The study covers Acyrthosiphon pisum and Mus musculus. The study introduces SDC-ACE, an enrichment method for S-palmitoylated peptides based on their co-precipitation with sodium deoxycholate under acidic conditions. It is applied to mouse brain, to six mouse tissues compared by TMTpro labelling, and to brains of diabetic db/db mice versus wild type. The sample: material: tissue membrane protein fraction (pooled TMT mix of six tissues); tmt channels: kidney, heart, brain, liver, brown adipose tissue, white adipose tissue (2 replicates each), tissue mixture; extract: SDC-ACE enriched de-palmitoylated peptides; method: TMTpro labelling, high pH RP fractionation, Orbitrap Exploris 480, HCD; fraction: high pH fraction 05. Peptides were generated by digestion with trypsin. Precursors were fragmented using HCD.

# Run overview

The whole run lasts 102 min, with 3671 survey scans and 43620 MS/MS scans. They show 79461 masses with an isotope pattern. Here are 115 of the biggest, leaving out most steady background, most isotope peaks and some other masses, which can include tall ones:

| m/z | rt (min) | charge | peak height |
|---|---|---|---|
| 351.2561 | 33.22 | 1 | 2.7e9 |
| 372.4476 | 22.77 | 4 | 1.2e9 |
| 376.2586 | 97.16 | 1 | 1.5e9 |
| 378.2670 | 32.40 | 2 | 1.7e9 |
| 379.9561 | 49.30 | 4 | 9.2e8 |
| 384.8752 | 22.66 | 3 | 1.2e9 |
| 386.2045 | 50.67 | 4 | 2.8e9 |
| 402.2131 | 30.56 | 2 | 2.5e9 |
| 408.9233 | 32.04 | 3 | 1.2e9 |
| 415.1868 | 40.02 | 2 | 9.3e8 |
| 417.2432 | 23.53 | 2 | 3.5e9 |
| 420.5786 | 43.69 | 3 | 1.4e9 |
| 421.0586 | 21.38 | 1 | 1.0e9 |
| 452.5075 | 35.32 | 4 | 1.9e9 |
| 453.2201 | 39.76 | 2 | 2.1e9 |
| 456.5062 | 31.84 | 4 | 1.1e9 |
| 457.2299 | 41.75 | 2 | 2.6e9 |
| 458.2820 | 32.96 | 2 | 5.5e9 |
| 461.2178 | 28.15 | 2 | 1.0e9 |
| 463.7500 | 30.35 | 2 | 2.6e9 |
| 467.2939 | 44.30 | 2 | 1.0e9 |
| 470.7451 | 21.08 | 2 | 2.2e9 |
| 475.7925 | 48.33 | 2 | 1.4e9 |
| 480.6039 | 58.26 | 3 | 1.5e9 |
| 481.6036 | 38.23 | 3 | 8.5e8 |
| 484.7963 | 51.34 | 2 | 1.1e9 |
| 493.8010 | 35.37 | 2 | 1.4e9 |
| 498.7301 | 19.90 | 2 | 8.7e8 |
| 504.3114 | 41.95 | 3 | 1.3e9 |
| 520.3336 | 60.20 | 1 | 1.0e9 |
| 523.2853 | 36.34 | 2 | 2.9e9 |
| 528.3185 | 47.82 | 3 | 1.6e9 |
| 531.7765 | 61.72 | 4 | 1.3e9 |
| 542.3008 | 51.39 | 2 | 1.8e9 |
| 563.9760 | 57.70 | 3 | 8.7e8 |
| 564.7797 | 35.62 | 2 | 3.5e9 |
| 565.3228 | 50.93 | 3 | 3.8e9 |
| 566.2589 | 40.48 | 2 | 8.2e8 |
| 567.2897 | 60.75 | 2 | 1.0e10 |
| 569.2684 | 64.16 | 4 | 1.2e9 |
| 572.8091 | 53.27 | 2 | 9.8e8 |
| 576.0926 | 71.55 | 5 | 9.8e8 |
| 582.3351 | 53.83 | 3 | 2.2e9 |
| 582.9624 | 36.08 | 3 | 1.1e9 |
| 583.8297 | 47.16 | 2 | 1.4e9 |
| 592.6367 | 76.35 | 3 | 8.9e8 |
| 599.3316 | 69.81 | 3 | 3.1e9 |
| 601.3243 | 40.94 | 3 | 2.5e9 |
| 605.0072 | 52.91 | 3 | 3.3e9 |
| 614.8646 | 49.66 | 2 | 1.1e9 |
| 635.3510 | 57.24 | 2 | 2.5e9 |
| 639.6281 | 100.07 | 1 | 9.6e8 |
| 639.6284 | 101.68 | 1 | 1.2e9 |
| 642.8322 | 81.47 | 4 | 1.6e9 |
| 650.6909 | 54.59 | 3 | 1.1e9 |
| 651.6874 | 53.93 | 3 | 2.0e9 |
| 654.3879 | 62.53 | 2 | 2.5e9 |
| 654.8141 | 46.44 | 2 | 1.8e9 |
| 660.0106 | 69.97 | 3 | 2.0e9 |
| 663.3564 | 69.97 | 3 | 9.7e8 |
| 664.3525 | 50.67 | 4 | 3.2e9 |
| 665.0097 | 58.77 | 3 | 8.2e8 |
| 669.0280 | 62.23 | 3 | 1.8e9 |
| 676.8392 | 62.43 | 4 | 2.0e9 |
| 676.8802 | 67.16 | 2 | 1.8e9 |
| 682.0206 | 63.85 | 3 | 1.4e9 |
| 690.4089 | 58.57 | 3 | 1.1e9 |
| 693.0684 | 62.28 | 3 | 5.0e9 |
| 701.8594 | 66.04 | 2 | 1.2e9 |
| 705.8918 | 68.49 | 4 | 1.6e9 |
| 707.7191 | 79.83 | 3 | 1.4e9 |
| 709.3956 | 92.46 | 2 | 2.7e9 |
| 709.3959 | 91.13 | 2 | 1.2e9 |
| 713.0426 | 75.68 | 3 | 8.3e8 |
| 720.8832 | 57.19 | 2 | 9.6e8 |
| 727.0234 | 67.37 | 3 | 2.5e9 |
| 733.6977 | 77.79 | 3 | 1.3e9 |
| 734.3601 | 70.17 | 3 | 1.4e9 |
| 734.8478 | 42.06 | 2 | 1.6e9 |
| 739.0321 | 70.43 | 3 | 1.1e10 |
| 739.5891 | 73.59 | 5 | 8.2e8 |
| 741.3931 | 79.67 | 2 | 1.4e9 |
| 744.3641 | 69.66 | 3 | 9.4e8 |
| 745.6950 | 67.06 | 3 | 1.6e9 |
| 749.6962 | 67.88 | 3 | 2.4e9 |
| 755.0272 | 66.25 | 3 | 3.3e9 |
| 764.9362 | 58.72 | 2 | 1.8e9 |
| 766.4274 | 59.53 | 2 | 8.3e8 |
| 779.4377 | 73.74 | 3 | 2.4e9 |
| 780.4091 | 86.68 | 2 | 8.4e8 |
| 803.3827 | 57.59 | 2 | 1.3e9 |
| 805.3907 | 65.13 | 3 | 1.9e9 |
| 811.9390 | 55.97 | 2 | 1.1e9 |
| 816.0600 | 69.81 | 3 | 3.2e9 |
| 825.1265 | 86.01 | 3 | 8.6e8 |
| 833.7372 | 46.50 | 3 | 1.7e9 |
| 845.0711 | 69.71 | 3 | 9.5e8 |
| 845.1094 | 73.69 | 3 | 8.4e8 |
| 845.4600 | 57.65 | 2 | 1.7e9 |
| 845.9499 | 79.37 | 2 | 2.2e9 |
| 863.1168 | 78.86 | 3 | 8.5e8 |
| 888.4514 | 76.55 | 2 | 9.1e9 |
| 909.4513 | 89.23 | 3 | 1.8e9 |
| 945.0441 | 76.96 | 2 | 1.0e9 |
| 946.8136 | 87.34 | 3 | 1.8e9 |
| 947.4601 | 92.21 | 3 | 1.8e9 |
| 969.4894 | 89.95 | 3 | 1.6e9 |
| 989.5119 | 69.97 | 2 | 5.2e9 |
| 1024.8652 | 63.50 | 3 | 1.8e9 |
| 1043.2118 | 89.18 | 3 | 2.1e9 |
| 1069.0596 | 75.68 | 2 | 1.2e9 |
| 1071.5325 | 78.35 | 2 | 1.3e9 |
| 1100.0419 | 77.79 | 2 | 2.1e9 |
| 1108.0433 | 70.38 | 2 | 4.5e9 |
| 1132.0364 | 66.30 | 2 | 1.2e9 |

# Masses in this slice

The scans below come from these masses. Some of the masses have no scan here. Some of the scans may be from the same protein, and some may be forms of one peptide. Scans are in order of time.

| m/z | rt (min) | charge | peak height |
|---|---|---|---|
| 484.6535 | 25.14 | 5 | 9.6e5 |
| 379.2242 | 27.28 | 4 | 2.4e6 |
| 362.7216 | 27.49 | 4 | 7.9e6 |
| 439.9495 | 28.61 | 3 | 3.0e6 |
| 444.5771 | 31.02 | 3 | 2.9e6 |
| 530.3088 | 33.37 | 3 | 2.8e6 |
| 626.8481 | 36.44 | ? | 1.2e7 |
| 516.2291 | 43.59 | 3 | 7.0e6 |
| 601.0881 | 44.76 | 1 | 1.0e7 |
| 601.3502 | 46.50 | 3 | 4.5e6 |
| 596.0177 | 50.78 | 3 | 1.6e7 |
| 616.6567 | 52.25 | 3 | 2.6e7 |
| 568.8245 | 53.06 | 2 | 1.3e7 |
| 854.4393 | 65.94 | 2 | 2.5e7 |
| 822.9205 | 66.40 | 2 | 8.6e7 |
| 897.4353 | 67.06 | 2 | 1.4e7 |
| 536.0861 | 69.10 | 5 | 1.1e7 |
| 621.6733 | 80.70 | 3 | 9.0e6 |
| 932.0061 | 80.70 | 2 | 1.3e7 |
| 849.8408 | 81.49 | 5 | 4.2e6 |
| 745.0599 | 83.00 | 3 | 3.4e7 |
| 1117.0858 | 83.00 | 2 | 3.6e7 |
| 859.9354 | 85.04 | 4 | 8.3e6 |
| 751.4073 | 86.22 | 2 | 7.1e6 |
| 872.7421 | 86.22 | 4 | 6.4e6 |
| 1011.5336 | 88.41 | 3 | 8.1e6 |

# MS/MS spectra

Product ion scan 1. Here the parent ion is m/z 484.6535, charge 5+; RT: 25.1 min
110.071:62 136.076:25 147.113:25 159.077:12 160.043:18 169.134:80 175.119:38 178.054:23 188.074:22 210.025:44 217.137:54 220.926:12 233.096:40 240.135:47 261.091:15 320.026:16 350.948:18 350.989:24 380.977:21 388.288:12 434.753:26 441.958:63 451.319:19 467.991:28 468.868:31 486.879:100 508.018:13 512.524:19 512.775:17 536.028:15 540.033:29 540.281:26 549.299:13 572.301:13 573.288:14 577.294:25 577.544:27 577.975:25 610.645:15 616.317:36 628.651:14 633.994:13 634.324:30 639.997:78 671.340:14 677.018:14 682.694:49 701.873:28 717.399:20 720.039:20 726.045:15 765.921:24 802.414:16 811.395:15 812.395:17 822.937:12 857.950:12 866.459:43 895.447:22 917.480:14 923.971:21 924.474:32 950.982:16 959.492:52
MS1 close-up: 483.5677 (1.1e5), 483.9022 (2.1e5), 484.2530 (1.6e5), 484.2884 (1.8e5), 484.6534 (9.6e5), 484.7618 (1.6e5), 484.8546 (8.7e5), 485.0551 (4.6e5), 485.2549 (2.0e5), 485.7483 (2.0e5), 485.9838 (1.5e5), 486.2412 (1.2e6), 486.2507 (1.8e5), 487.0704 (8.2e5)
Leading candidate: unknown

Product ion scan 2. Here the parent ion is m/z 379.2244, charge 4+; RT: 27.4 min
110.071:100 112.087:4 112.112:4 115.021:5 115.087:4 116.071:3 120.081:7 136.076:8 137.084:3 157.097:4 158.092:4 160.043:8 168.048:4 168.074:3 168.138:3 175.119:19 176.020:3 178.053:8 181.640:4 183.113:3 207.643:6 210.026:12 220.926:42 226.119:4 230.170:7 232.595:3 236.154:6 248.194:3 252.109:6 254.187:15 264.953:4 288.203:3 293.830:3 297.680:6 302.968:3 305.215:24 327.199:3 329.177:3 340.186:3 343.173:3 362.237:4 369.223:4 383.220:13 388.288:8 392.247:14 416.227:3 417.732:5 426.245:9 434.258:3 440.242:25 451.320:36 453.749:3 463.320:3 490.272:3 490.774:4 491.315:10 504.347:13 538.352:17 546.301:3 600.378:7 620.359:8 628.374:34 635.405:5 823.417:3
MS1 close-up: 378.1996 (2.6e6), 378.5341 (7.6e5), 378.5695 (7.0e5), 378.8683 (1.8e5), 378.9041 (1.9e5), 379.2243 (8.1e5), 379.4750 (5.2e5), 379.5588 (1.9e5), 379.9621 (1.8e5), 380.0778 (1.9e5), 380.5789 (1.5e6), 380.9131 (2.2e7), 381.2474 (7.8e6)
Leading candidate: (tmtpro)-SVHHNPSK(tmtpro) (0.99)
Protein: WASH complex subunit 4 (Washc4, Q3UMB9)
Identified fragments: 451.320 is y1, 538.352 is y2, 635.405 is y3, 392.247 is b1, 491.315 is b2, 628.374 is b3, 383.220 is b4(2+), 440.242 is b5(2+), 293.830 is b5(3+), 463.320 is a2, 600.378 is a3, 252.109 is internal HN, 110.071 is imm(H), 305.215 is intact tag

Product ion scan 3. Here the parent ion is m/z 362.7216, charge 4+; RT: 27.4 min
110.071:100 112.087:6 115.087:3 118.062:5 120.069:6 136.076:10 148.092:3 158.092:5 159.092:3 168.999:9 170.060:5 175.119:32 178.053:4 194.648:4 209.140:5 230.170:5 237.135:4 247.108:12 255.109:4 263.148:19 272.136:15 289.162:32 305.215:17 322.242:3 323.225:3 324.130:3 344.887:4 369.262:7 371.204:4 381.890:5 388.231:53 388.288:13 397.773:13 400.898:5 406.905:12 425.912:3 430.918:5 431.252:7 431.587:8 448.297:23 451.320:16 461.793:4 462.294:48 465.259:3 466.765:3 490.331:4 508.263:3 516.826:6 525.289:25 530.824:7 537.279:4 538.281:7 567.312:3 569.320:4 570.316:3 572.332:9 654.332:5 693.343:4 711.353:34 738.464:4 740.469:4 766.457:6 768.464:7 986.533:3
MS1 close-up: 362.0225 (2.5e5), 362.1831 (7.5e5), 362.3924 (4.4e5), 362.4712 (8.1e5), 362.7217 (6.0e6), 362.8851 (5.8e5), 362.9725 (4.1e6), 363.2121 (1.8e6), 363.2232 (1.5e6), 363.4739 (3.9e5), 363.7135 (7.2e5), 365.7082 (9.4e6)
Leading candidate: (tmtpro)-K(tmtpro)GEHVNR (0.99)
Protein: E3 ubiquitin-protein ligase RNF213 (Rnf213, E9Q555)
Identified fragments: 175.119 is y1, 289.162 is y2, 388.231 is y3, 525.289 is y4, 263.148 is y4(2+), 654.332 is y5, 711.353 is y6, 369.262 is b1(2+), 397.773 is b2(2+), 462.294 is b3(2+), 530.824 is b4(2+), 158.092 is y1-NH3, 272.136 is y2-NH3, 371.204 is y3-NH3, 508.263 is y4-NH3, 693.343 is y6-H2O, 209.140 is internal HV-CO, 237.135 is internal HV, 324.130 is internal GEH, 110.071 is imm(H), 112.087 is imm(R-NH3), 305.215 is intact tag

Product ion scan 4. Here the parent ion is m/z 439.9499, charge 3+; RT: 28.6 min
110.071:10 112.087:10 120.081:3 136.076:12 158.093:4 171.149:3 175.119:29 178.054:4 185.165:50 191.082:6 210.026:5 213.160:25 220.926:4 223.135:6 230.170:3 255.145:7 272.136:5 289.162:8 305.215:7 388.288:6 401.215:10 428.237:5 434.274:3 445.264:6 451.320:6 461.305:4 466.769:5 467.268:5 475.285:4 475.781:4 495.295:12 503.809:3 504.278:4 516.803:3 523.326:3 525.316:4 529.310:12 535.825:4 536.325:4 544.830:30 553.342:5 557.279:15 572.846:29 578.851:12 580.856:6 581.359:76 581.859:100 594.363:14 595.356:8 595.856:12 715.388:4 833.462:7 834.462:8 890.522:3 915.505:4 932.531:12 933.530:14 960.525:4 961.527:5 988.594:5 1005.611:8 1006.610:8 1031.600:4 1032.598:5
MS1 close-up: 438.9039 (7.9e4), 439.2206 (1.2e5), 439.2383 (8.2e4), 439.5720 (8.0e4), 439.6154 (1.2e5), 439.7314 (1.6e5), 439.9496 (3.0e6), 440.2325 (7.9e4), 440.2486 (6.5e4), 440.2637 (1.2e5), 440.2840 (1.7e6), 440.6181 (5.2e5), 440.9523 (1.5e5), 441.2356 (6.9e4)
Leading candidate: LVVK(tmtpro)ERNR (0.95)
Protein: Septin-4 (Septin4, P28661)
Identified fragments: 175.119 is y1, 289.162 is y2, 445.264 is y3, 223.135 is y3(2+), 1006.610 is y5, 503.809 is y5(2+), 553.342 is y6(2+), 213.160 is b2, 158.093 is y1-NH3, 272.136 is y2-NH3, 428.237 is y3-NH3, 557.279 is y4-NH3, 988.594 is y5-H2O, 495.295 is y5-NH3(2+), 544.830 is y6-NH3(2+), 594.363 is y7-NH3(2+), 185.165 is a2, 434.274 is precursor-NH3(3+), 112.087 is imm(R-NH3), 305.215 is intact tag

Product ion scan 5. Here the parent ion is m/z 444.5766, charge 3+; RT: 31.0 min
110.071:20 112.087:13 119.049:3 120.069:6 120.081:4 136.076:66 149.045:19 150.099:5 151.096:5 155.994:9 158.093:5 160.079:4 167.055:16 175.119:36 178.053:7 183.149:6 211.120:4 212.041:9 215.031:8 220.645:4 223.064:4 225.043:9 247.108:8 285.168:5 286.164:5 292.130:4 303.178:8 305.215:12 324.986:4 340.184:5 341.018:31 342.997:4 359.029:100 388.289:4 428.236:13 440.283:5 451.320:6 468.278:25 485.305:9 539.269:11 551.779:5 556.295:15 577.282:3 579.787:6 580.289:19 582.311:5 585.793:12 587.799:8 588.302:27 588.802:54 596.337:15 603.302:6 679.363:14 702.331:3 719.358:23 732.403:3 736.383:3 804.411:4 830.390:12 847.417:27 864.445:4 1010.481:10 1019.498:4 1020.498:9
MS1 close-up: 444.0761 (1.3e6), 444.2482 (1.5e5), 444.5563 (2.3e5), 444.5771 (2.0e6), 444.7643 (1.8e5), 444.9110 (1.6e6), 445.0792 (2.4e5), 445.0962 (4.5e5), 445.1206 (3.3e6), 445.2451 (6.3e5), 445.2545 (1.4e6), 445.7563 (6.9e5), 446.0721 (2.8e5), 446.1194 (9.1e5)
Leading candidate: (tmtpro)-YQYQNRR (0.90)
Protein: Programmed cell death protein 10 (Pdcd10, Q8VE70)
Identified fragments: 175.119 is y1, 736.383 is y5, 864.445 is y6, 468.278 is b1, 596.337 is b2, 158.093 is y1-NH3, 428.236 is y3-NH3, 556.295 is y4-NH3, 719.358 is y5-NH3, 847.417 is y6-NH3, 440.283 is a1, 112.087 is imm(R-NH3), 136.076 is imm(Y), 305.215 is intact tag

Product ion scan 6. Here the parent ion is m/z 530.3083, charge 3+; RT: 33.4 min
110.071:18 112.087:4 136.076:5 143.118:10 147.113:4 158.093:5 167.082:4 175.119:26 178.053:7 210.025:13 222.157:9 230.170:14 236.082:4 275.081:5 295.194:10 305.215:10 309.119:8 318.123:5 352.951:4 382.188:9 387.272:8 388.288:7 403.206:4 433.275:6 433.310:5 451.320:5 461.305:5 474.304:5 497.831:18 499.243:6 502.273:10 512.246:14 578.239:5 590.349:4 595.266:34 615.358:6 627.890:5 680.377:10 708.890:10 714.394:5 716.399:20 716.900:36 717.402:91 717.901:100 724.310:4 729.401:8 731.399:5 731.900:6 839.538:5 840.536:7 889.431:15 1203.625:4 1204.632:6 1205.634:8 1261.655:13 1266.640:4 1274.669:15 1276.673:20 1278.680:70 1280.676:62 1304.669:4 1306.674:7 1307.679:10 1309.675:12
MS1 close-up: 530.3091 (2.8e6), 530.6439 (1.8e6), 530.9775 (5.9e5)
Leading candidate: (tmtpro)-KK(tmtpro)EPYC(cam)R (0.55); alternatively K(tmtpro)K(tmtpro)EPYC(cam)R (0.10); alternatively other (0.35)
Protein: L-2-hydroxyglutarate dehydrogenase, mitochondrial (L2hgdh, Q91YP0), if the peptide is right
Identified fragments for the leading candidate: 175.119 is y1, 595.266 is y4, 724.310 is y5, 433.310 is b1, 497.831 is b3(2+), 627.890 is b5(2+), 158.093 is y1-NH3, 318.123 is y2-NH3, 578.239 is y4-NH3, 112.087 is imm(R-NH3), 136.076 is imm(Y), 305.215 is intact tag

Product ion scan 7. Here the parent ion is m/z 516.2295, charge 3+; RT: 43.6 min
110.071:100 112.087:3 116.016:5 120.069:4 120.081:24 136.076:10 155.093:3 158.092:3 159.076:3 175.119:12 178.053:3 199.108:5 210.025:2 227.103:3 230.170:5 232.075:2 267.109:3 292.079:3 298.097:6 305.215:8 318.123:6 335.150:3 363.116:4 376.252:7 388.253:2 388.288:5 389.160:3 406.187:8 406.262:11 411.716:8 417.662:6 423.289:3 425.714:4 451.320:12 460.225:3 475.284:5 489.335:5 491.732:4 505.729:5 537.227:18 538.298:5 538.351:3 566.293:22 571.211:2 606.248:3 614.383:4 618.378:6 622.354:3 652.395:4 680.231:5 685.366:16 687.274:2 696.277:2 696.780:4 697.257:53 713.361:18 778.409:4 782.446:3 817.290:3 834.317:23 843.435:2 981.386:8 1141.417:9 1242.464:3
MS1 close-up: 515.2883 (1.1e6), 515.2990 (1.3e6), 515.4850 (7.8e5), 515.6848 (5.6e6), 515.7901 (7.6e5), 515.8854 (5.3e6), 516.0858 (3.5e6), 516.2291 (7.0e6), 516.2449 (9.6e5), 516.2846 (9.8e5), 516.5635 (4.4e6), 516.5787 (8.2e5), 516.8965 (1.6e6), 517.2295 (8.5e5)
Leading candidate: (tmtpro)-TC(cam)FHC(cam)MAC(cam)R (0.99)
Protein: Cysteine and glycine-rich protein 3 (Csrp3, P50462)
Identified fragments: 175.119 is y1, 335.150 is y2, 406.187 is y3, 537.227 is y4, 697.257 is y5, 834.317 is y6, 417.662 is y6(2+), 981.386 is y7, 1141.417 is y8, 571.211 is y8(2+), 406.262 is b1, 566.293 is b2, 713.361 is b3, 425.714 is b4(2+), 505.729 is b5(2+), 158.092 is y1-NH3, 318.123 is y2-NH3, 389.160 is y3-NH3, 680.231 is y5-NH3, 817.290 is y6-NH3, 538.298 is a2, 685.366 is a3, 232.075 is internal AC(cam), 292.079 is internal C(cam)M, 298.097 is internal HC(cam), 363.116 is internal C(cam)MA, 110.071 is imm(H), 112.087 is imm(R-NH3), 120.081 is imm(F), 305.215 is intact tag

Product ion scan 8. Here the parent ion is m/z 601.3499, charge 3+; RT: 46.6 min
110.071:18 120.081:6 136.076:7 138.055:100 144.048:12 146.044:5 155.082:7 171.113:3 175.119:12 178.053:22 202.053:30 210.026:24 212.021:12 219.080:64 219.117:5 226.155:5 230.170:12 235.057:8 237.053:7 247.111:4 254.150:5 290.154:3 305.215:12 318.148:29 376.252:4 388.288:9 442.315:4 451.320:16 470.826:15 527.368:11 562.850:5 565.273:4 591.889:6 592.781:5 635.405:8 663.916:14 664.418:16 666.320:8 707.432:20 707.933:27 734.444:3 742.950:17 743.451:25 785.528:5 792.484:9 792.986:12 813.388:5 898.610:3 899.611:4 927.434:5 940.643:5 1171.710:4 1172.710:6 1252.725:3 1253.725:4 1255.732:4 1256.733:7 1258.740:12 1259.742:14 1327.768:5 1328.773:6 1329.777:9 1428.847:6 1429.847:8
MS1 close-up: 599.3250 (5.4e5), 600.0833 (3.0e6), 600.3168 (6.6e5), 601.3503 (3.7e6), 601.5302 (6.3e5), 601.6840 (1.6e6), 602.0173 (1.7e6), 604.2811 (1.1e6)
Leading candidate: AM(ox)VASGSELGK(tmtpro)K(tmtpro) (0.99)
Protein: Adenylate kinase 2, mitochondrial (Ak2, Q9WTP6)
Identified fragments: 451.320 is y1, 442.315 is y2(2+), 940.643 is y3, 470.826 is y3(2+), 527.368 is y4(2+), 591.889 is y5(2+), 635.405 is y6(2+), 663.916 is y7(2+), 707.432 is y8(2+), 742.950 is y9(2+), 792.484 is y10(2+), 219.080 is b2, 318.148 is b3, 734.444 is y9-NH3(2+), 155.082 is b2-CH4SO, 254.150 is b3-CH4SO, 290.154 is a3, 305.215 is intact tag, 664.418 is y7(2+)+i, 707.933 is y8(2+)+i, 743.451 is y9(2+)+i, 792.986 is y10(2+)+i

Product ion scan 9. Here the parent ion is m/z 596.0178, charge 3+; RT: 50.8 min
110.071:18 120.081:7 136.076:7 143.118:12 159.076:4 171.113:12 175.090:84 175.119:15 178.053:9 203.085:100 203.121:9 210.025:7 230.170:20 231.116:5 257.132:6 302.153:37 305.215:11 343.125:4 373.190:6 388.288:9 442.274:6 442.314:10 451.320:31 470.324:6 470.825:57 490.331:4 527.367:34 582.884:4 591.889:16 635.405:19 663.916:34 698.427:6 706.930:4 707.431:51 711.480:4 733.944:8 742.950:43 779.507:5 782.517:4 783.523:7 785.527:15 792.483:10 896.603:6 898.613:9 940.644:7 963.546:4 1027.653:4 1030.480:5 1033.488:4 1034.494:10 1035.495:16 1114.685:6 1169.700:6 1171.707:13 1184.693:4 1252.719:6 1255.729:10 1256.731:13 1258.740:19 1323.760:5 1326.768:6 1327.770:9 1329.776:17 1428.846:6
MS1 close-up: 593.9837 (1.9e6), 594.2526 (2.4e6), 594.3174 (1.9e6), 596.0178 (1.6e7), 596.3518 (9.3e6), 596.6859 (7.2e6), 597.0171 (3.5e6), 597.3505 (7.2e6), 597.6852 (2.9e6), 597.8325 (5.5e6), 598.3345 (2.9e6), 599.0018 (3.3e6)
Against scan 8, this peptide measures about 16.00 Da lighter. Recurring here: that scan's y3(2+), y4(2+), y5(2+), y6(2+), y7(2+), y8(2+), y9(2+) and y10(2+). Moved by the same mass: scan 8's b2 to 203.085, b3 to 302.153.
Leading candidate: AMVASGSELGK(tmtpro)K(tmtpro) (0.99)
Protein: Adenylate kinase 2, mitochondrial (Ak2, Q9WTP6)
Identified fragments: 451.320 is y1, 442.314 is y2(2+), 940.644 is y3, 470.825 is y3(2+), 527.367 is y4(2+), 591.889 is y5(2+), 635.405 is y6(2+), 663.916 is y7(2+), 707.431 is y8(2+), 742.950 is y9(2+), 792.483 is y10(2+), 203.085 is b2, 302.153 is b3, 373.190 is b4, 582.884 is y5-H2O(2+), 698.427 is y8-H2O(2+), 733.944 is y9-H2O(2+), 175.090 is a2, 143.118 is internal VA-CO, 159.076 is internal AS, 171.113 is internal VA, 203.121 is internal MV-CO, 231.116 is internal MV, 490.331 is internal GK(tmtpro), 305.215 is intact tag

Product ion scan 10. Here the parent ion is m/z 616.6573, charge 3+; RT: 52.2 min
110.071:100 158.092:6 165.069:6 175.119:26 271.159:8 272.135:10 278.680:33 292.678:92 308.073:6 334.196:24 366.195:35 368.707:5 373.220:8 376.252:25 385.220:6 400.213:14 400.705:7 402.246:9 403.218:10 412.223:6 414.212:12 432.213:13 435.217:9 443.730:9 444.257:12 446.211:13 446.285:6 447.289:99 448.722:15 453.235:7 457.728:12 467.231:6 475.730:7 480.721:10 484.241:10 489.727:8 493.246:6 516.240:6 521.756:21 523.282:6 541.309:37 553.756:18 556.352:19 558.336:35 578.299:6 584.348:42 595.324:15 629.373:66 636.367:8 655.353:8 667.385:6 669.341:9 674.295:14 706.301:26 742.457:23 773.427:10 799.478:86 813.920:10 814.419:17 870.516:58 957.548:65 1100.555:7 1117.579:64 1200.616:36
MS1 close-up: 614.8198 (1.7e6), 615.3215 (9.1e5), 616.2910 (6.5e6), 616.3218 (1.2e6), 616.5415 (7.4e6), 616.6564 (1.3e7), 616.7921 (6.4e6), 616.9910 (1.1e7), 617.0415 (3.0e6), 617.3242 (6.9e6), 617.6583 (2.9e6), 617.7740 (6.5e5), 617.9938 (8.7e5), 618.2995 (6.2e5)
Leading candidate: (tmtpro)-AAHM(ox)C(cam)SAGLAGVINR (0.99)
Protein: Hexokinase-4 (Gck, P52792)
Identified fragments: 175.119 is y1, 402.246 is y3, 558.336 is y5, 629.373 is y6, 742.457 is y7, 799.478 is y8, 870.516 is y9, 957.548 is y10, 1117.579 is y11, 376.252 is b1, 447.289 is b2, 584.348 is b3, 292.678 is b3(2+), 366.195 is b4(2+), 446.211 is b5(2+), 489.727 is b6(2+), 553.756 is b8(2+), 158.092 is y1-NH3, 272.135 is y2-NH3, 385.220 is y3-NH3, 541.309 is y5-NH3, 271.159 is y5-NH3(2+), 1100.555 is y11-NH3, 1200.616 is y12-CH4SO, 667.385 is b4-CH4SO, 480.721 is b6-H2O(2+), 516.240 is b7-H2O(2+), 556.352 is a3, 595.324 is precursor-CH4SO(3+), 308.073 is internal M(ox)C(cam), 110.071 is imm(H)

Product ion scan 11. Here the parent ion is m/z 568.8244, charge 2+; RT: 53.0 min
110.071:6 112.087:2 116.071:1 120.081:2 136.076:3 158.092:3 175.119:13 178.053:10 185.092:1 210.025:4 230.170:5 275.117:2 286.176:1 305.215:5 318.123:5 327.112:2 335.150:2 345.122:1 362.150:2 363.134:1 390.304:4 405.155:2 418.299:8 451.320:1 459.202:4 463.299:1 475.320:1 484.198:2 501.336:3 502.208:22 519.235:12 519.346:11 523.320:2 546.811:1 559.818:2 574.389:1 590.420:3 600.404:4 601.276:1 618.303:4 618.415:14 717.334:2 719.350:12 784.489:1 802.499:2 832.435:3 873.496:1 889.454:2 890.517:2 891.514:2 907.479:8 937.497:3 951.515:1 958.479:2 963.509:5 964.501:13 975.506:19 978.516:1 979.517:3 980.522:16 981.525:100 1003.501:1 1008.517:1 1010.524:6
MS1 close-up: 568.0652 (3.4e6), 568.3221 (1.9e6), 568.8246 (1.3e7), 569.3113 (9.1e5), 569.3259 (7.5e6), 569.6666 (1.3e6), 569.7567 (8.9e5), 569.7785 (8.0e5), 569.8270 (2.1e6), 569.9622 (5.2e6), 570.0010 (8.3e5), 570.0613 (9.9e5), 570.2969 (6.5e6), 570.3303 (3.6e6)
Leading candidate: (tmtpro)-ITVPSC(cam)R (0.99)
Protein: Leucine-rich repeat serine/threonine-protein kinase 2 (Lrrk2, Q5S006)
Identified fragments: 175.119 is y1, 335.150 is y2, 519.235 is y4, 618.303 is y5, 719.350 is y6, 418.299 is b1, 519.346 is b2, 618.415 is b3, 802.499 is b5, 158.092 is y1-NH3, 318.123 is y2-NH3, 405.155 is y3-NH3, 502.208 is y4-NH3, 601.276 is y5-NH3, 501.336 is b2-H2O, 600.404 is b3-H2O, 784.489 is b5-H2O, 390.304 is a1, 590.420 is a3, 559.818 is precursor-H2O(2+), 327.112 is internal PSC(cam)-H2O, 345.122 is internal PSC(cam), 112.087 is imm(R-NH3), 305.215 is intact tag

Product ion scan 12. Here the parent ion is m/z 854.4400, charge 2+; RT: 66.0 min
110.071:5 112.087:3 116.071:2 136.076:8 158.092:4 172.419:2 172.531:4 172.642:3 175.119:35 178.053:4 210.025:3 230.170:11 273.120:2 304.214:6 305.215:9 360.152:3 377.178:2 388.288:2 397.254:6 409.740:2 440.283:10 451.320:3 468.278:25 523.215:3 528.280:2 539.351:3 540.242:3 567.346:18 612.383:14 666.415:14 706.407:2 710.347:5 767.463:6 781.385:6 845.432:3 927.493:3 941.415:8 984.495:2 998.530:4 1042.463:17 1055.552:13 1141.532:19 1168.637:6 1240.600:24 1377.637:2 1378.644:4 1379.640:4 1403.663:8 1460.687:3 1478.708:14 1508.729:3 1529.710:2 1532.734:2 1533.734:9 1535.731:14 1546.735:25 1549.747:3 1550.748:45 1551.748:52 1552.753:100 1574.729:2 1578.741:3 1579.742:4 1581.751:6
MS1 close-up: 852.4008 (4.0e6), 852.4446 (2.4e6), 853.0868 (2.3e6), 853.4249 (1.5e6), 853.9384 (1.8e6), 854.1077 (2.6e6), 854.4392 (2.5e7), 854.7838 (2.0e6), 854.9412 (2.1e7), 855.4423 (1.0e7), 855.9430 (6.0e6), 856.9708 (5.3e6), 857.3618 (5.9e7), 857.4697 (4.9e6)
Leading candidate: (tmtpro)-YVVTC(cam)AGLYSDR (0.99)
Protein: L-2-hydroxyglutarate dehydrogenase, mitochondrial (L2hgdh, Q91YP0)
Identified fragments: 175.119 is y1, 377.178 is y3, 540.242 is y4, 710.347 is y6, 781.385 is y7, 941.415 is y8, 1042.463 is y9, 1141.532 is y10, 1240.600 is y11, 468.278 is b1, 567.346 is b2, 666.415 is b3, 767.463 is b4, 927.493 is b5, 998.530 is b6, 1055.552 is b7, 1168.637 is b8, 158.092 is y1-NH3, 273.120 is y2-NH3, 360.152 is y3-NH3, 523.215 is y4-NH3, 440.283 is a1, 539.351 is a2, 845.432 is precursor-H2O(2+), 112.087 is imm(R-NH3), 136.076 is imm(Y), 305.215 is intact tag

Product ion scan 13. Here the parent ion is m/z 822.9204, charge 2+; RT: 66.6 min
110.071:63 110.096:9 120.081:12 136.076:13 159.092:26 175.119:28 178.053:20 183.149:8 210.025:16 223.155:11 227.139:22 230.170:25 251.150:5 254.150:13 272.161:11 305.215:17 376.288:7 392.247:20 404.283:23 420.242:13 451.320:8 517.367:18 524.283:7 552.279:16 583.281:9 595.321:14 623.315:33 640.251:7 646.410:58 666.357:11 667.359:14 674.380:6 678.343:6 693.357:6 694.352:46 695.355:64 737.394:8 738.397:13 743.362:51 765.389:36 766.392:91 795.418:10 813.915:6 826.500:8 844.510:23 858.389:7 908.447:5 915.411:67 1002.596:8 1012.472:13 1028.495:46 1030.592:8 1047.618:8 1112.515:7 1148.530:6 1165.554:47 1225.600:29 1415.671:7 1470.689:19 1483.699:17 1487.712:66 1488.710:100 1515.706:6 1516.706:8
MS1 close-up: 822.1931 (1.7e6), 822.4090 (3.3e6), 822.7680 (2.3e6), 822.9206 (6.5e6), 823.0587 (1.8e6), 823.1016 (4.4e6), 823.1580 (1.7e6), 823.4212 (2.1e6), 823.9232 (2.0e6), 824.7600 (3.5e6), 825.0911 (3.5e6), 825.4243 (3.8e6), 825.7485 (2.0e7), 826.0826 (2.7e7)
Leading candidate: (tmtpro)-DIC(cam)QSFTNLSR (0.90)
Protein: Cytochrome P450 2C54 (Cyp2c54, Q6XVG2)
Identified fragments: 175.119 is y1, 737.394 is y6, 1112.515 is y9, 1225.600 is y10, 420.242 is b1, 693.357 is b3, 908.447 is b5, 392.247 is a1, 813.915 is precursor-H2O(2+), 120.081 is imm(F), 305.215 is intact tag

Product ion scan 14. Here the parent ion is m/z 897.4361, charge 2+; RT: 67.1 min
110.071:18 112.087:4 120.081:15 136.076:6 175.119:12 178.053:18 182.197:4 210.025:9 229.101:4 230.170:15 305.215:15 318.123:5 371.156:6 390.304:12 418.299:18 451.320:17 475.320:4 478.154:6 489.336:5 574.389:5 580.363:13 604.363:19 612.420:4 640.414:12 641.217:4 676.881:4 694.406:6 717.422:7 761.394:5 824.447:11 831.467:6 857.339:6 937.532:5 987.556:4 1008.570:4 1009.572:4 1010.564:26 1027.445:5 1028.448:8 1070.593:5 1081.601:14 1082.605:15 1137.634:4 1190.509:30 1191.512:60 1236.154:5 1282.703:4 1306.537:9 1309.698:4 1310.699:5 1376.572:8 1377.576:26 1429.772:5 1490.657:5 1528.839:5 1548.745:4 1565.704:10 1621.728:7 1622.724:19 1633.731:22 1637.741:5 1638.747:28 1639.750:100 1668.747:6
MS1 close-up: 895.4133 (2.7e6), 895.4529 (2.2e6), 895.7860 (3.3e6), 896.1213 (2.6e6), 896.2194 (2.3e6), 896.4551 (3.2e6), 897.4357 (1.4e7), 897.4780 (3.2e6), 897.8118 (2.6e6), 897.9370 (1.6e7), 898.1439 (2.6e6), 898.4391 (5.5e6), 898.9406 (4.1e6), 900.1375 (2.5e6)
Leading candidate: (tmtpro)-IADYGIAQYC(cam)C(cam)R (0.99)
Protein: Leucine-rich repeat serine/threonine-protein kinase 2 (Lrrk2, Q5S006)
Identified fragments: 175.119 is y1, 857.339 is y6, 1027.445 is y8, 1190.509 is y9, 1376.572 is y11, 418.299 is b1, 489.336 is b2, 604.363 is b3, 824.447 is b5, 937.532 is b6, 1008.570 is b7, 318.123 is y2-NH3, 478.154 is y3-NH3, 641.217 is y4-NH3, 390.304 is a1, 112.087 is imm(R-NH3), 136.076 is imm(Y), 305.215 is intact tag, 1009.572 is b7+i

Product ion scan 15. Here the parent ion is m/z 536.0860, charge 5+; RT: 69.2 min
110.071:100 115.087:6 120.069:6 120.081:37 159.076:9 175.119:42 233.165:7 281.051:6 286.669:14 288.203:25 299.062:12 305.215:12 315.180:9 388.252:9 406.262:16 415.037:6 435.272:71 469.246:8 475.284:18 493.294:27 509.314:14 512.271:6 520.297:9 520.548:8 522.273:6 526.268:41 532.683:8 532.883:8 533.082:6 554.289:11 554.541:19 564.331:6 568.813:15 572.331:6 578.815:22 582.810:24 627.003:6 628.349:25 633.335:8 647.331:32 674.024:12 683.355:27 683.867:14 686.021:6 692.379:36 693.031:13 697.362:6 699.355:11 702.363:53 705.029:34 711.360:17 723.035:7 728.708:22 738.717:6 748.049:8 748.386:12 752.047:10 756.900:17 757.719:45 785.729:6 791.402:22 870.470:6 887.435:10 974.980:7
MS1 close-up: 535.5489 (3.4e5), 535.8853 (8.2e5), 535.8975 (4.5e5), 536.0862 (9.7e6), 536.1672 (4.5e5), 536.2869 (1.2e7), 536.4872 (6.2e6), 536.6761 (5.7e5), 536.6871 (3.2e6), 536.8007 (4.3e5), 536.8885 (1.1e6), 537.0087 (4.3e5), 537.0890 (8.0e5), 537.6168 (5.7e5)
Leading candidate: (tmtpro)-TSAGC(cam)RNLEQVLREEGHFLR (0.99)
Protein: E3 ubiquitin-protein ligase RNF213 (Rnf213, E9Q555)
Identified fragments: 175.119 is y1, 288.203 is y2, 435.272 is y3, 572.331 is y4, 286.669 is y4(2+), 315.180 is y5(2+), 887.435 is y7, 522.273 is y8(2+), 578.815 is y9(2+), 628.349 is y10(2+), 692.379 is y11(2+), 756.900 is y12(2+), 870.470 is y14(2+), 686.021 is y16(3+), 705.029 is y17(3+), 728.708 is y18(3+), 757.719 is y19(3+), 406.262 is b1, 493.294 is b2, 564.331 is b3, 469.246 is b6(2+), 526.268 is b7(2+), 582.810 is b8(2+), 647.331 is b9(2+), 711.360 is b10(2+), 683.355 is b15(3+), 702.363 is b16(3+), 748.049 is b17(3+), 683.867 is y11-NH3(2+), 748.386 is y12-NH3(2+), 475.284 is b2-H2O, 532.683 is precursor-NH3(5+), 159.076 is internal SA, 110.071 is imm(H), 120.081 is imm(F), 305.215 is intact tag, 532.883 is precursor-NH3(5+)+i, 533.082 is precursor-NH3(5+)+2i

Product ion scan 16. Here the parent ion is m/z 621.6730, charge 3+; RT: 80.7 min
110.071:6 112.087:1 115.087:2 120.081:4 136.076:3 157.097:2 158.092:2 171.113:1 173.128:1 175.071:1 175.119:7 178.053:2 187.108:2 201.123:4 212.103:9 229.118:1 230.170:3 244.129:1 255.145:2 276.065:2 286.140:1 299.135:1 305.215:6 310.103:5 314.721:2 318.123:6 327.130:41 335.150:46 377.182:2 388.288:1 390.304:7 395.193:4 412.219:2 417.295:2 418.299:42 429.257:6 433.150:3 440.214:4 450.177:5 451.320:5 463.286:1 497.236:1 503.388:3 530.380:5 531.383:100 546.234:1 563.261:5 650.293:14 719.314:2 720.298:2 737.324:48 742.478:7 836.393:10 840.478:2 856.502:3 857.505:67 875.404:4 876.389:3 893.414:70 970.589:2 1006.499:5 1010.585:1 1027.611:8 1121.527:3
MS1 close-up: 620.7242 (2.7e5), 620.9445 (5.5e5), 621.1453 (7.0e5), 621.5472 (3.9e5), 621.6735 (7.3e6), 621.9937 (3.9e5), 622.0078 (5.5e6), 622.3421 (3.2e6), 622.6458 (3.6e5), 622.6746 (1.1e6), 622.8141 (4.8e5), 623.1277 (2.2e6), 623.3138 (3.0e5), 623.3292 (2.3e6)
Leading candidate: (tmtpro)-ILPNDIGVSSLDC(cam)R (0.99)
Protein: Dipeptidyl peptidase 3 (Dpp3, Q99KK7)
Identified fragments: 175.119 is y1, 335.150 is y2, 450.177 is y3, 563.261 is y4, 650.293 is y5, 737.324 is y6, 836.393 is y7, 893.414 is y8, 1006.499 is y9, 1121.527 is y10, 418.299 is b1, 531.383 is b2, 742.478 is b4, 857.505 is b5, 970.589 is b6, 1027.611 is b7, 158.092 is y1-NH3, 318.123 is y2-NH3, 433.150 is y3-NH3, 546.234 is y4-NH3, 719.314 is y6-H2O, 720.298 is y6-NH3, 875.404 is y8-H2O, 876.389 is y8-NH3, 840.478 is b5-NH3, 1010.585 is b7-NH3, 390.304 is a1, 503.388 is a2, 157.097 is internal GV, 171.113 is internal IG, 173.128 is internal SL-CO, 175.071 is internal SS, 187.108 is internal VS, 201.123 is internal SL, 212.103 is internal PN, 229.118 is internal DI, 244.129 is internal GVS, 276.065 is internal DC(cam), 286.140 is internal DIG, 327.130 is internal PND, 440.214 is internal LPND, 497.236 is internal PNDIG, 112.087 is imm(R-NH3), 305.215 is intact tag

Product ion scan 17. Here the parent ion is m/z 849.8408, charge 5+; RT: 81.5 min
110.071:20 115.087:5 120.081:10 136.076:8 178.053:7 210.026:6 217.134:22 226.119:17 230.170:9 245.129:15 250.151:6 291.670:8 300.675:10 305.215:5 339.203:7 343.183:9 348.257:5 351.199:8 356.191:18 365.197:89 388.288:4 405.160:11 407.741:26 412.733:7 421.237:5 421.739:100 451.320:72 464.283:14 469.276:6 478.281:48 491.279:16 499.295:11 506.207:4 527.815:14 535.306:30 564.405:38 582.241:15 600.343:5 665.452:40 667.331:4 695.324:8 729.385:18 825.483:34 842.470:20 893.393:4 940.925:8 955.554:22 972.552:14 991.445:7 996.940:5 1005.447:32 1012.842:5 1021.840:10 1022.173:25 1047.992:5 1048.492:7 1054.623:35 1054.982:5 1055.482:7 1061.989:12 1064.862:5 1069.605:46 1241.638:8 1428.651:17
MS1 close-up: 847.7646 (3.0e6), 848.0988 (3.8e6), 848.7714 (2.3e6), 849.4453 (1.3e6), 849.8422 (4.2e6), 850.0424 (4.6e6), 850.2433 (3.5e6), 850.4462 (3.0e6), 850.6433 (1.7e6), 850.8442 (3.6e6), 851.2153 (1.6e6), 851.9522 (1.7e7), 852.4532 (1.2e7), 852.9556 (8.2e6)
Leading candidate: (tmtpro)-GHTEIIVPQLTESYNSHRDPPEEEIPFC(cam)TLK(tmtpro) (0.90)
Protein: Ubiquitin-like modifier-activating enzyme 6 (Uba6, Q8C7R4)
Identified fragments: 451.320 is y1, 564.405 is y2, 665.452 is y3, 825.483 is y4, 972.552 is y5, 1069.605 is y6, 535.306 is y6(2+), 499.295 is b2, 250.151 is b2(2+), 600.343 is b3, 300.675 is b3(2+), 729.385 is b4, 365.197 is b4(2+), 842.470 is b5, 421.739 is b5(2+), 955.554 is b6, 478.281 is b6(2+), 1054.623 is b7, 527.815 is b7(2+), 1241.638 is b19(2+), 1021.840 is b24(3+), 291.670 is b3-H2O(2+), 356.191 is b4-H2O(2+), 412.733 is b5-H2O(2+), 469.276 is b6-H2O(2+), 217.134 is internal PF-CO, 226.119 is internal PQ, 245.129 is internal PF, 339.203 is internal PQL, 405.160 is internal PFC(cam), 506.207 is internal PFC(cam)T, 582.241 is internal PPEEE, 695.324 is internal PPEEEI, 110.071 is imm(H), 120.081 is imm(F), 136.076 is imm(Y), 305.215 is intact tag, 1022.173 is b24(3+)+i

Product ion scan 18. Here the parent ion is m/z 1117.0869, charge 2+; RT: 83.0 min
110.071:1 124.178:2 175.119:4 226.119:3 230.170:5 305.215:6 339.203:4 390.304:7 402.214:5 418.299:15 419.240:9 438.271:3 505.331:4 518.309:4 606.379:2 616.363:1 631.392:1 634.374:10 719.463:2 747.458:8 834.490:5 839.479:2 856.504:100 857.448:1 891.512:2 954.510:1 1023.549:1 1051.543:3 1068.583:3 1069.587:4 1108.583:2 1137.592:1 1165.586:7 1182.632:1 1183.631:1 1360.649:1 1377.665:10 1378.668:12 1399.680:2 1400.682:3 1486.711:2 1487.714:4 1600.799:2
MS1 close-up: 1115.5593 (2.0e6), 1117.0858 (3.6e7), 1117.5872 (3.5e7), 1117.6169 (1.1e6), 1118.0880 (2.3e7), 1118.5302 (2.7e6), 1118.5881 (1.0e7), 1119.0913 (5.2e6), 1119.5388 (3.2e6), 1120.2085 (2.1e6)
Leading candidate: (tmtpro)-ISELSGC(cam)NPDPQIVPFR (0.99)
Protein: L-2-hydroxyglutarate dehydrogenase, mitochondrial (L2hgdh, Q91YP0)
Identified fragments: 175.119 is y1, 419.240 is y3, 518.309 is y4, 631.392 is y5, 856.504 is y7, 1068.583 is y9, 1182.632 is y10, 1399.680 is y12, 1486.711 is y13, 418.299 is b1, 505.331 is b2, 634.374 is b3, 747.458 is b4, 834.490 is b5, 891.512 is b6, 1051.543 is b7, 1165.586 is b8, 1377.665 is b10, 402.214 is y3-NH3, 839.479 is y7-NH3, 954.510 is y8-NH3, 616.363 is b3-H2O, 1360.649 is b10-NH3, 390.304 is a1, 606.379 is a3, 719.463 is a4, 1023.549 is a7, 1137.592 is a8, 226.119 is internal PQ, 339.203 is internal PQI, 438.271 is internal PQIV, 305.215 is intact tag, 1069.587 is y9+i, 1183.631 is y10+i, 1378.668 is b10+i

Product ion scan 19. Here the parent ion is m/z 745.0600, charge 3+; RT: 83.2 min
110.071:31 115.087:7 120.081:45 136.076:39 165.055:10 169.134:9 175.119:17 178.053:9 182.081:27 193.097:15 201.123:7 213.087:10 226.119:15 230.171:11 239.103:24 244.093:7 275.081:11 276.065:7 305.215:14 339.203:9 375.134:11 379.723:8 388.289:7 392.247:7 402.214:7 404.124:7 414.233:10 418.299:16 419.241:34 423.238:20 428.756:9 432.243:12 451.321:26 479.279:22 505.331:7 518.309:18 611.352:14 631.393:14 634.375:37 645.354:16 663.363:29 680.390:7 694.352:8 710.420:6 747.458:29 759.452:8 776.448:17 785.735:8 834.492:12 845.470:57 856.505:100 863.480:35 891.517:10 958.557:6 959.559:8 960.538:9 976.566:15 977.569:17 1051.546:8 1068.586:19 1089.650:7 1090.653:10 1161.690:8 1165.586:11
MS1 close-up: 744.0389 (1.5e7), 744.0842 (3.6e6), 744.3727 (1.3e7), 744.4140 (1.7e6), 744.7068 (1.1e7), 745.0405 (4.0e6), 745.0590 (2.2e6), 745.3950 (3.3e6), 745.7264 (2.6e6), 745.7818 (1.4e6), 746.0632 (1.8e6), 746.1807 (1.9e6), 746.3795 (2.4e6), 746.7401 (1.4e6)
The same neutral mass as scan 18, at another charge and at about the same time. The peaks in common include that scan's b7, b8, y1, y3, y4, y5, y7 and y9.
Leading candidate: (tmtpro)-ISELSGC(cam)NPDPQIVPFR (0.99)
Protein: L-2-hydroxyglutarate dehydrogenase, mitochondrial (L2hgdh, Q91YP0)
Identified fragments: 175.119 is y1, 419.241 is y3, 518.309 is y4, 631.393 is y5, 759.452 is y6, 856.505 is y7, 428.756 is y7(2+), 1068.586 is y9, 418.299 is b1, 505.331 is b2, 634.375 is b3, 747.458 is b4, 834.492 is b5, 891.517 is b6, 1051.546 is b7, 1165.586 is b8, 402.214 is y3-NH3, 339.203 is internal PQI, 120.081 is imm(F), 305.215 is intact tag

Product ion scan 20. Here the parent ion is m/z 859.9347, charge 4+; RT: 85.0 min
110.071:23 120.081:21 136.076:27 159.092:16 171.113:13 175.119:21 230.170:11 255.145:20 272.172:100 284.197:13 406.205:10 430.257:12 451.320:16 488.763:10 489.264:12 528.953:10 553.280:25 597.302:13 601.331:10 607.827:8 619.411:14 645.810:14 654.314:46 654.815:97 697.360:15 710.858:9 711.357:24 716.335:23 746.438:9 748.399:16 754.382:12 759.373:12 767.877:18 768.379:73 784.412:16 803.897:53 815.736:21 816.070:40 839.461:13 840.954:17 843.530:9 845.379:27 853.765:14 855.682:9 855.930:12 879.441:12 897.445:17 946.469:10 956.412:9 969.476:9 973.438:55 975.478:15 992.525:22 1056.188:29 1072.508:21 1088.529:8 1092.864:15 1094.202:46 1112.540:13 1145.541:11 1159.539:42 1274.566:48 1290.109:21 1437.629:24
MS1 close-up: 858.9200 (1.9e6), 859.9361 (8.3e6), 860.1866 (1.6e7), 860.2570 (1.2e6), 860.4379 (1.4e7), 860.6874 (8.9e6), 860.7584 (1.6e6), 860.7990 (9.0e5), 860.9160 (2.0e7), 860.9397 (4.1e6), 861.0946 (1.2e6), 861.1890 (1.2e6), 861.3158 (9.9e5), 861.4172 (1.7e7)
Leading candidate: (tmtpro)-AAQQRPEEVRDLWQTC(cam)GDLMFSLEPR (0.90)
Protein: Dipeptidyl peptidase 3 (Dpp3, Q99KK7)
Identified fragments: 175.119 is y1, 272.172 is y2, 601.331 is y5, 748.399 is y6, 879.441 is y7, 992.525 is y8, 430.257 is b5(2+), 607.827 is b8(2+), 528.953 is b11(3+), 815.736 is b18(3+), 255.145 is y2-NH3, 784.412 is b11-NH3(2+), 840.954 is b12-NH3(2+), 855.682 is precursor-NH3(4+), 120.081 is imm(F), 159.092 is imm(W), 816.070 is b18(3+)+i, 855.930 is precursor-NH3(4+)+i

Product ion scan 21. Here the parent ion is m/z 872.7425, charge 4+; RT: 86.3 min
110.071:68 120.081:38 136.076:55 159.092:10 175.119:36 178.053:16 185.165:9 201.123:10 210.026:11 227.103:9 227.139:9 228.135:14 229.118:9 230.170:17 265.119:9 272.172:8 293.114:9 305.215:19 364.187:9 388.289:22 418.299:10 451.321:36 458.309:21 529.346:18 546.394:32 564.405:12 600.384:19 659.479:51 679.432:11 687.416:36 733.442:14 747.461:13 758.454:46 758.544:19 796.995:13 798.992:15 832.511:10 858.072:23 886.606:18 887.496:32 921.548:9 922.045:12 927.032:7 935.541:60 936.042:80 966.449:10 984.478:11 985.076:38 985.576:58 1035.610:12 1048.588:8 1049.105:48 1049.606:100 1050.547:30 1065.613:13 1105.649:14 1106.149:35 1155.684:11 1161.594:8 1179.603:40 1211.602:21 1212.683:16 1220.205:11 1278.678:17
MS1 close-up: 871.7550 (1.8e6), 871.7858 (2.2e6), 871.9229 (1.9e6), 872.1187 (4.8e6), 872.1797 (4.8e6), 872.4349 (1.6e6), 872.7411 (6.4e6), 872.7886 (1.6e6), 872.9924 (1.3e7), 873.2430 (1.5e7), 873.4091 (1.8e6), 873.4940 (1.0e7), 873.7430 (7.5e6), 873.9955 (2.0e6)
Leading candidate: K(tmtpro)LIVQPNTRLEGSEVQLVEYEASAAGLIR (0.85); alternatively (tmtpro)-KLIVQPNTRLEGSEVQLVEYEASAAGLIR (0.15)
Protein: Dipeptidyl peptidase 3 (Dpp3, Q99KK7)
Identified fragments for the leading candidate: 175.119 is y1, 458.309 is y4, 529.346 is y5, 600.384 is y6, 687.416 is y7, 758.454 is y8, 887.496 is y9, 1179.603 is y11, 1278.678 is y12, 546.394 is b2, 659.479 is b3, 758.544 is b4, 886.606 is b5, 798.992 is b11(2+), 935.541 is b14(2+), 985.076 is b15(2+), 1049.105 is b16(2+), 1105.649 is b17(2+), 1161.594 is y11-H2O, 927.032 is b14-NH3(2+), 201.123 is internal EV-CO, 228.135 is internal VQ, 229.118 is internal EV, 265.119 is internal EY-CO, 293.114 is internal EY, 136.076 is imm(Y), 305.215 is intact tag, 936.042 is b14(2+)+i, 985.576 is b15(2+)+i, 1049.606 is b16(2+)+i, 1106.149 is b17(2+)+i

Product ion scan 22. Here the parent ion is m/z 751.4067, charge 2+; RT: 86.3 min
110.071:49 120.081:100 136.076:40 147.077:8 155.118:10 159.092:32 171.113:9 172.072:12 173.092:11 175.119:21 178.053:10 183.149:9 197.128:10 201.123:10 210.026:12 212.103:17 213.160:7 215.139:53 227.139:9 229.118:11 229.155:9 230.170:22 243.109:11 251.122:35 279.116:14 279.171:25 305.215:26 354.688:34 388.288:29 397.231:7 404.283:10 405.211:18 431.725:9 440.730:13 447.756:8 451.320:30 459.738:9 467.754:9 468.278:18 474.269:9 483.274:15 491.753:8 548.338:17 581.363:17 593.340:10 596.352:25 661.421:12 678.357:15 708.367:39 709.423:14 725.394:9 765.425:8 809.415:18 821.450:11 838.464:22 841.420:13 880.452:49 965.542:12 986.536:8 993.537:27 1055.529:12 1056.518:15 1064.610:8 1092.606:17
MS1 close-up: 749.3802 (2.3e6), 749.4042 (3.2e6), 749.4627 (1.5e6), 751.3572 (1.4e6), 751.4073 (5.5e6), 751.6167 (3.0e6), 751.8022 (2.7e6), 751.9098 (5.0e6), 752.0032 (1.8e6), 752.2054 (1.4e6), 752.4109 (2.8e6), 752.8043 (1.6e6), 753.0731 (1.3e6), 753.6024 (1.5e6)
Leading candidate: ATC(cam)K(tmtpro)DLVMFI (0.99)
Protein: Adenylate kinase 2, mitochondrial (Ak2, Q9WTP6)
Identified fragments: 279.171 is y2, 173.092 is b2, 765.425 is b4, 880.452 is b5, 440.730 is b5(2+), 993.537 is b6, 1092.606 is b7, 431.725 is b5-H2O(2+), 965.542 is a6, 1064.610 is a7, 661.421 is internal K(tmtpro)DL, 708.367 is internal C(cam)K(tmtpro)D, 809.415 is internal TC(cam)K(tmtpro)D, 821.450 is internal C(cam)K(tmtpro)DL, 120.081 is imm(F), 305.215 is intact tag

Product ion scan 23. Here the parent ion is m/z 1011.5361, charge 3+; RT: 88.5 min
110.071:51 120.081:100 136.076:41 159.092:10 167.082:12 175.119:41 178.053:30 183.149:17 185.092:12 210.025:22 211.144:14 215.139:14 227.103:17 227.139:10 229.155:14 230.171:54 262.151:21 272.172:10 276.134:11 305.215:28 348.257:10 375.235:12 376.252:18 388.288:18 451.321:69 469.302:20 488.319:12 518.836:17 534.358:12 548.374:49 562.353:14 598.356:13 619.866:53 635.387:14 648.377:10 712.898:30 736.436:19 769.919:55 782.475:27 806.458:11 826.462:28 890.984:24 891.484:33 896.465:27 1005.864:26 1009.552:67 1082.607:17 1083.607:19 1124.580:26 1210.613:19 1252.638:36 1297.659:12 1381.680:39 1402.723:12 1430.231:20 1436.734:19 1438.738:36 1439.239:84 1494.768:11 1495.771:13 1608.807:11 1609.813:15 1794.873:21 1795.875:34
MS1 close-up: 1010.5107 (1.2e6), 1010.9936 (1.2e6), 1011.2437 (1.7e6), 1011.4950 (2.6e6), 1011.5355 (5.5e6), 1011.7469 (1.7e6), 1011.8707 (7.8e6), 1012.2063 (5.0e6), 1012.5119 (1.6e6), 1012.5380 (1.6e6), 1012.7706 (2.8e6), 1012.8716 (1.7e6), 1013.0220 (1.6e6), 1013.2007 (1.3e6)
Leading candidate: (tmtpro)-AK(tmtpro)EVSDGENLEQDLC(cam)TFLISR (0.99)
Protein: Phosphatidylinositol 3-kinase catalytic subunit type 3 (Pik3c3, Q6PF93)
Identified fragments: 175.119 is y1, 262.151 is y2, 375.235 is y3, 488.319 is y4, 635.387 is y5, 736.436 is y6, 896.465 is y7, 1009.552 is y8, 1124.580 is y9, 1252.638 is y10, 1381.680 is y11, 1494.768 is y12, 1608.807 is y13, 1794.873 is y15, 376.252 is b1, 469.302 is b3(2+), 518.836 is b4(2+), 562.353 is b5(2+), 619.866 is b6(2+), 648.377 is b7(2+), 712.898 is b8(2+), 769.919 is b9(2+), 826.462 is b10(2+), 890.984 is b11(2+), 348.257 is a1, 1005.864 is precursor-NH3(3+), 120.081 is imm(F), 305.215 is intact tag, 891.484 is b11(2+)+i, 1495.771 is y12+i, 1609.813 is y13+i, 1795.875 is y15+i

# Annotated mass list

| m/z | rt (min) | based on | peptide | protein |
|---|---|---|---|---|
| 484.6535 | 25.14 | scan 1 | not assigned | - |
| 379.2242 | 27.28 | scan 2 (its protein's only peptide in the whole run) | (tmtpro)-SVHHNPSK(tmtpro) | Washc4 (rests on one peptide) |
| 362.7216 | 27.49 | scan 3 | (tmtpro)-K(tmtpro)GEHVNR | Rnf213 |
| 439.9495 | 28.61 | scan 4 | LVVK(tmtpro)ERNR | Septin4 |
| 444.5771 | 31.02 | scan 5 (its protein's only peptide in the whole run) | (tmtpro)-YQYQNRR | Pdcd10 (rests on one peptide) |
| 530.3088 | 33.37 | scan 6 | (tmtpro)-KK(tmtpro)EPYC(cam)R (uncertain) | L2hgdh, if the peptide is right |
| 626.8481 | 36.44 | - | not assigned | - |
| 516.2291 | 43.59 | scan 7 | (tmtpro)-TC(cam)FHC(cam)MAC(cam)R | Csrp3 |
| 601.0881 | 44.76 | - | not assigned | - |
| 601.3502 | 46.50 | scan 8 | AM(ox)VASGSELGK(tmtpro)K(tmtpro) | Ak2 |
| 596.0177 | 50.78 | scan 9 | AMVASGSELGK(tmtpro)K(tmtpro) | Ak2 |
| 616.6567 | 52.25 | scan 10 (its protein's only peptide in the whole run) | (tmtpro)-AAHM(ox)C(cam)SAGLAGVINR | Gck (rests on one peptide) |
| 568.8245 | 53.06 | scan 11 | (tmtpro)-ITVPSC(cam)R | Lrrk2 |
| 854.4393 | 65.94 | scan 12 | (tmtpro)-YVVTC(cam)AGLYSDR | L2hgdh |
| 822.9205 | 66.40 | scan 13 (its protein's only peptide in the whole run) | (tmtpro)-DIC(cam)QSFTNLSR | Cyp2c54 (rests on one peptide) |
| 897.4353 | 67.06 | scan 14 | (tmtpro)-IADYGIAQYC(cam)C(cam)R | Lrrk2 |
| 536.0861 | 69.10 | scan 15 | (tmtpro)-TSAGC(cam)RNLEQVLREEGHFLR | Rnf213 |
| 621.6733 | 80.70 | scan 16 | (tmtpro)-ILPNDIGVSSLDC(cam)R | Dpp3 |
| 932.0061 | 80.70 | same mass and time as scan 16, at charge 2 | (tmtpro)-ILPNDIGVSSLDC(cam)R | Dpp3 |
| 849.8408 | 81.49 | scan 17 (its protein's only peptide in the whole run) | (tmtpro)-GHTEIIVPQLTESYNSHRDPPEEEIPFC(cam)TLK(tmtpro) | Uba6 (rests on one peptide) |
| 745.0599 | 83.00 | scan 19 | (tmtpro)-ISELSGC(cam)NPDPQIVPFR | L2hgdh |
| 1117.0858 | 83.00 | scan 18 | (tmtpro)-ISELSGC(cam)NPDPQIVPFR | L2hgdh |
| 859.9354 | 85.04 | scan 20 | (tmtpro)-AAQQRPEEVRDLWQTC(cam)GDLMFSLEPR | Dpp3 |
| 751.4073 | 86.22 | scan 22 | ATC(cam)K(tmtpro)DLVMFI | Ak2 |
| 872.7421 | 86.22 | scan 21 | K(tmtpro)LIVQPNTRLEGSEVQLVEYEASAAGLIR (site uncertain) | Dpp3 |
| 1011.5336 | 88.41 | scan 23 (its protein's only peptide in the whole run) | (tmtpro)-AK(tmtpro)EVSDGENLEQDLC(cam)TFLISR | Pik3c3 (rests on one peptide) |

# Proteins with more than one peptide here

- Scans 3 and 15: 2 peptides of E3 ubiquitin-protein ligase RNF213 (Rnf213, E9Q555). These scans cover residues 444-450 and 4136-4155 of its 5148 residues.
- Scans 8, 9 and 22: 2 peptides of Adenylate kinase 2, mitochondrial (Ak2, Q9WTP6). These scans cover residues 52-63 and 230-239 of its 239 residues.
- Scans 11 and 14: 2 peptides of Leucine-rich repeat serine/threonine-protein kinase 2 (Lrrk2, Q5S006). These scans cover residues 1765-1771 and 2015-2026 of its 2527 residues.
- Scans 12, 18 and 19: 2 peptides of L-2-hydroxyglutarate dehydrogenase, mitochondrial (L2hgdh, Q91YP0). These scans cover residues 255-283 of its 464 residues. Scan 6 may belong here too.
- Scans 16, 20 and 21: 3 peptides of Dipeptidyl peptidase 3 (Dpp3, Q99KK7). These scans cover residues 7-20, 132-157 and 670-698 of its 738 residues.